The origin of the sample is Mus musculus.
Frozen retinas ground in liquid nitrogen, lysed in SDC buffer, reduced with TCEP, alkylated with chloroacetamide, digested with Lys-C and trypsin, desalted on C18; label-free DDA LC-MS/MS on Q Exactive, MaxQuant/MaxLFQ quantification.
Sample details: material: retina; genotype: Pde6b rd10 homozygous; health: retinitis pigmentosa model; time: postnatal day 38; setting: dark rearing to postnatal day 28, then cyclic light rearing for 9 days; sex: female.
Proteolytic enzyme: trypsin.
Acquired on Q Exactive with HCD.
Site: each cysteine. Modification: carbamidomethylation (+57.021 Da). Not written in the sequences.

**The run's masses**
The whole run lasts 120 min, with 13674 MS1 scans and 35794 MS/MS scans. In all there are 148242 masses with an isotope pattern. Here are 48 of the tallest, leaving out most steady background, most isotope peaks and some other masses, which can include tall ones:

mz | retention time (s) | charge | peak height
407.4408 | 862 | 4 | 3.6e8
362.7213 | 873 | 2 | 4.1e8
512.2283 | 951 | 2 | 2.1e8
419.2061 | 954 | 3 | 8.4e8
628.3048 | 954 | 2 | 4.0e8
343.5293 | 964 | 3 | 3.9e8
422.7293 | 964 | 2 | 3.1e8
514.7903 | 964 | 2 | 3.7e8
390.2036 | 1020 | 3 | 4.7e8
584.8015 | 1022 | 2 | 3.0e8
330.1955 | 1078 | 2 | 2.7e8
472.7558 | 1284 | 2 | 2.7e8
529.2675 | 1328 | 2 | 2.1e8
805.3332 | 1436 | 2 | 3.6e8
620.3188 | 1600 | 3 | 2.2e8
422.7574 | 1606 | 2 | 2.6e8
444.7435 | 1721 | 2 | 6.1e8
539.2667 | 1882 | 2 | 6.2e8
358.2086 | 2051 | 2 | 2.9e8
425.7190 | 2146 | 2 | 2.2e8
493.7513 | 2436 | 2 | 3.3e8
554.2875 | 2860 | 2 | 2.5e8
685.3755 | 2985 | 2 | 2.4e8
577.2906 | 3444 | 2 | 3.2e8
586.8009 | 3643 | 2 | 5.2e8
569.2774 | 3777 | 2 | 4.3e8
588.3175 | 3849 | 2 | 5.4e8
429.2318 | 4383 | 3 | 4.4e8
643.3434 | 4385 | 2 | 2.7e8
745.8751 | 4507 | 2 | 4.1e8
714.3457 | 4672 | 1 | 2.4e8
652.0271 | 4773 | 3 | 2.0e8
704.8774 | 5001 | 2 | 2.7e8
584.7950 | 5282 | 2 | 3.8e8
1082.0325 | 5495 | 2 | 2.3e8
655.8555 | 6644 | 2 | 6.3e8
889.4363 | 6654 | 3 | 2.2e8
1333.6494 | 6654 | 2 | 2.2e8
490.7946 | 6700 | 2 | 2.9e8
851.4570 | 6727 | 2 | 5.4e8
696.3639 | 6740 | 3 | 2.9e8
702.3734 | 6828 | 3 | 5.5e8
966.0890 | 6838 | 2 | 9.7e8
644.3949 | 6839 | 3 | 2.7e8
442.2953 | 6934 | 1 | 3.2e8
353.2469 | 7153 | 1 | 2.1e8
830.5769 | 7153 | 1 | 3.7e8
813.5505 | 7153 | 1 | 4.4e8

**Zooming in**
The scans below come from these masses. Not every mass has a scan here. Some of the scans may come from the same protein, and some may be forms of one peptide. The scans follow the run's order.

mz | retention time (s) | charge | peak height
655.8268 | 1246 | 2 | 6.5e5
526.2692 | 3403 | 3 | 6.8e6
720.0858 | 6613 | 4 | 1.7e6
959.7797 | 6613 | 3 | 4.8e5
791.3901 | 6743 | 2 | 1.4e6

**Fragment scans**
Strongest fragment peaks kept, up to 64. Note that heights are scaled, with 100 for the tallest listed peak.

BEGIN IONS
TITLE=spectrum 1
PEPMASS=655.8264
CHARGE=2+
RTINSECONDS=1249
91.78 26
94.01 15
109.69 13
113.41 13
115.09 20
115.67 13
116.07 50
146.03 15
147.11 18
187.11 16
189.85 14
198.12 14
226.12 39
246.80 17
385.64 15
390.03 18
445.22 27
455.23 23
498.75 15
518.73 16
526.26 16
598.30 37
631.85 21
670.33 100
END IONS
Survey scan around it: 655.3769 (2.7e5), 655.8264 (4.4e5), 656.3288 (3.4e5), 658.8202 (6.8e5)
Peptide call: RNSSPQPQTQAP (confidence 90%)
Source protein: Purkinje cell protein 2 (Pcp2, P12660)
Assigned peaks:
- 116.07: y1
- 187.11: y2
- 198.12: PQ-CO internal
- 226.12: PQ internal
- 445.22: b4
- 455.23: QPQT internal
- 498.75: b9++
- 526.26: y5-H2O
- 598.30: b11++
- 670.33: b6

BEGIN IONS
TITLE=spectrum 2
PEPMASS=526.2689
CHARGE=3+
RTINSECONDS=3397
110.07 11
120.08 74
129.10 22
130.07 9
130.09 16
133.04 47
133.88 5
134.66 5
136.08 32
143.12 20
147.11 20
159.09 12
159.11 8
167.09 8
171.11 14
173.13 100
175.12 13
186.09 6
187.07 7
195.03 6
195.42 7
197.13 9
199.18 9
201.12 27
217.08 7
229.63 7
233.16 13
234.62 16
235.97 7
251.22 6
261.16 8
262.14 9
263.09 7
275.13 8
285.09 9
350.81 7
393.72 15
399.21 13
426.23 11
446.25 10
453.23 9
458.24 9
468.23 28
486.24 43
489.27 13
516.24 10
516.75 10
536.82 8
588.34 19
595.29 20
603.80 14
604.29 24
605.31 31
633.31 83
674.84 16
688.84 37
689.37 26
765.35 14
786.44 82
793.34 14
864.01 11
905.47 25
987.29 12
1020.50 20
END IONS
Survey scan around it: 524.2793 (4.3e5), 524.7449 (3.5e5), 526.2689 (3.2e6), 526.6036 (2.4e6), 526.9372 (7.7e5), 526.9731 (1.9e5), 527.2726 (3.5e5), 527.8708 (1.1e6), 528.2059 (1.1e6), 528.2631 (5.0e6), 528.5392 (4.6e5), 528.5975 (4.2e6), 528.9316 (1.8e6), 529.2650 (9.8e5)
Peptide call: TVAVWDSETGERVK (confidence 90%)
Source protein: U5 small nuclear ribonucleoprotein 40 kDa protein (Snrnp40, Q6PE01)
Assigned peaks:
- 129.10: y1-H2O
- 130.09: y1-NH3
- 147.11: y1
- 159.09: imm. W
- 173.13: a2
- 201.12: b2
- 453.23: y8++
- 588.34: y5
- 595.29: y10-NH3++
- 603.80: y10++
- 688.84: y12++
- 905.47: y8
- 1020.50: y9

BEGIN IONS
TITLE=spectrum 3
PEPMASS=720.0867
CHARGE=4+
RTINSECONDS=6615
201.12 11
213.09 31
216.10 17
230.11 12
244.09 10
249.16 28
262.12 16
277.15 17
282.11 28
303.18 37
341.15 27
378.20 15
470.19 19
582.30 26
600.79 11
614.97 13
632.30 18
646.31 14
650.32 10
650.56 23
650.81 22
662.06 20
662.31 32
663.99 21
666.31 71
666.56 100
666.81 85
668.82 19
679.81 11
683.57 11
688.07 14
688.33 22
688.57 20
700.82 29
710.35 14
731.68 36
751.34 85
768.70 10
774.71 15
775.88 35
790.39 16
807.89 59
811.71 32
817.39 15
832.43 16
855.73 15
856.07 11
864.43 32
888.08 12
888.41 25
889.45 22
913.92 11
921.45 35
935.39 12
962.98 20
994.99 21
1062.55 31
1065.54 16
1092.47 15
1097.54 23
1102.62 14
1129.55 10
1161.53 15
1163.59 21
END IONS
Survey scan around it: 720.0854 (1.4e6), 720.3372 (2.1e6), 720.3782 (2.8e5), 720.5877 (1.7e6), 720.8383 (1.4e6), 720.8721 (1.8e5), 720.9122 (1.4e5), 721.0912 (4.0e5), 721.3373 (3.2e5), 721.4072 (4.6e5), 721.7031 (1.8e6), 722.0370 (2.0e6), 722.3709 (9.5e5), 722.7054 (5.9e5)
Peptide call: AGSPDQEGFFNLLTHVQGDRM[+15.9949]EEQR (confidence 99%)
Source protein: Purkinje cell protein 2 (Pcp2, P12660)
Assigned peaks:
- 216.10: b3
- 303.18: y2
- 341.15: PDQ internal
- 470.19: PDQE internal
- 632.30: y10++
- 666.31: y22++++
- 666.56: y22++++ M+1
- 666.81: y22++++ M+2
- 668.82: y11-CH4SO++
- 688.07: y23++++
- 688.33: y23++++ M+1
- 700.82: y11++
- 731.68: y18+++
- 751.34: y12++
- 774.71: y19+++
- 807.89: b15++
- 817.39: y20+++
- 832.43: y14-CH4SO++
- 855.73: y21+++
- 864.43: y14++
- 888.08: y22+++
- 888.41: y22+++ M+1
- 921.45: b17++
- 962.98: y16-CH4SO++
- 994.99: y16++
- 1129.55: y19-CH4SO++
- 1161.53: y19++

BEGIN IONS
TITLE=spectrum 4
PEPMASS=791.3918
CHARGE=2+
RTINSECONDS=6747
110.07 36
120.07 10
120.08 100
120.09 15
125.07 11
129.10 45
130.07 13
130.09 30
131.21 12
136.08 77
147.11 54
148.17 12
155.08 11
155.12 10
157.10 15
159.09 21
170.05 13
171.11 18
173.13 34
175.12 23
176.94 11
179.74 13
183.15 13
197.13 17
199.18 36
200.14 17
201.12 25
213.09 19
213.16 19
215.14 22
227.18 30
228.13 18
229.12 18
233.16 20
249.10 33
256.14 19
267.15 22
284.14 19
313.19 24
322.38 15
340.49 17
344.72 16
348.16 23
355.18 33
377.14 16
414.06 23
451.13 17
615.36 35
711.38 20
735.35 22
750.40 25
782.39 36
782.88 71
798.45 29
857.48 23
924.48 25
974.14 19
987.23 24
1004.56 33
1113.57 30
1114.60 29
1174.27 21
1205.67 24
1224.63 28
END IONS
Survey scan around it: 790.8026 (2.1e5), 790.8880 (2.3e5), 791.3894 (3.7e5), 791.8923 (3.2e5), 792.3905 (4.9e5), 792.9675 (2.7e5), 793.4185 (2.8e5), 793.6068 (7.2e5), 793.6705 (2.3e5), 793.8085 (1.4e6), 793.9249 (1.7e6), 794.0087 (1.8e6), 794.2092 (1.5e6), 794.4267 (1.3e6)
Peptide call: none found

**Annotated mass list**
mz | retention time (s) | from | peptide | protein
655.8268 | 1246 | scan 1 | RNSSPQPQTQAP | Pcp2
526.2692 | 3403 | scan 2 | TVAVWDSETGERVK | Snrnp40
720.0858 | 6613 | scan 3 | AGSPDQEGFFNLLTHVQGDRM[+15.9949]EEQR | Pcp2
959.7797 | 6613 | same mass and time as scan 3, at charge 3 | AGSPDQEGFFNLLTHVQGDRM[+15.9949]EEQR | Pcp2
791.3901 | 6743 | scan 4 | not assigned | -

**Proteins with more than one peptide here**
- Scans 1 and 3: 2 peptides of Purkinje cell protein 2 (Pcp2, P12660). These scans cover residues 2-26 and 109-120 of its 120 residues.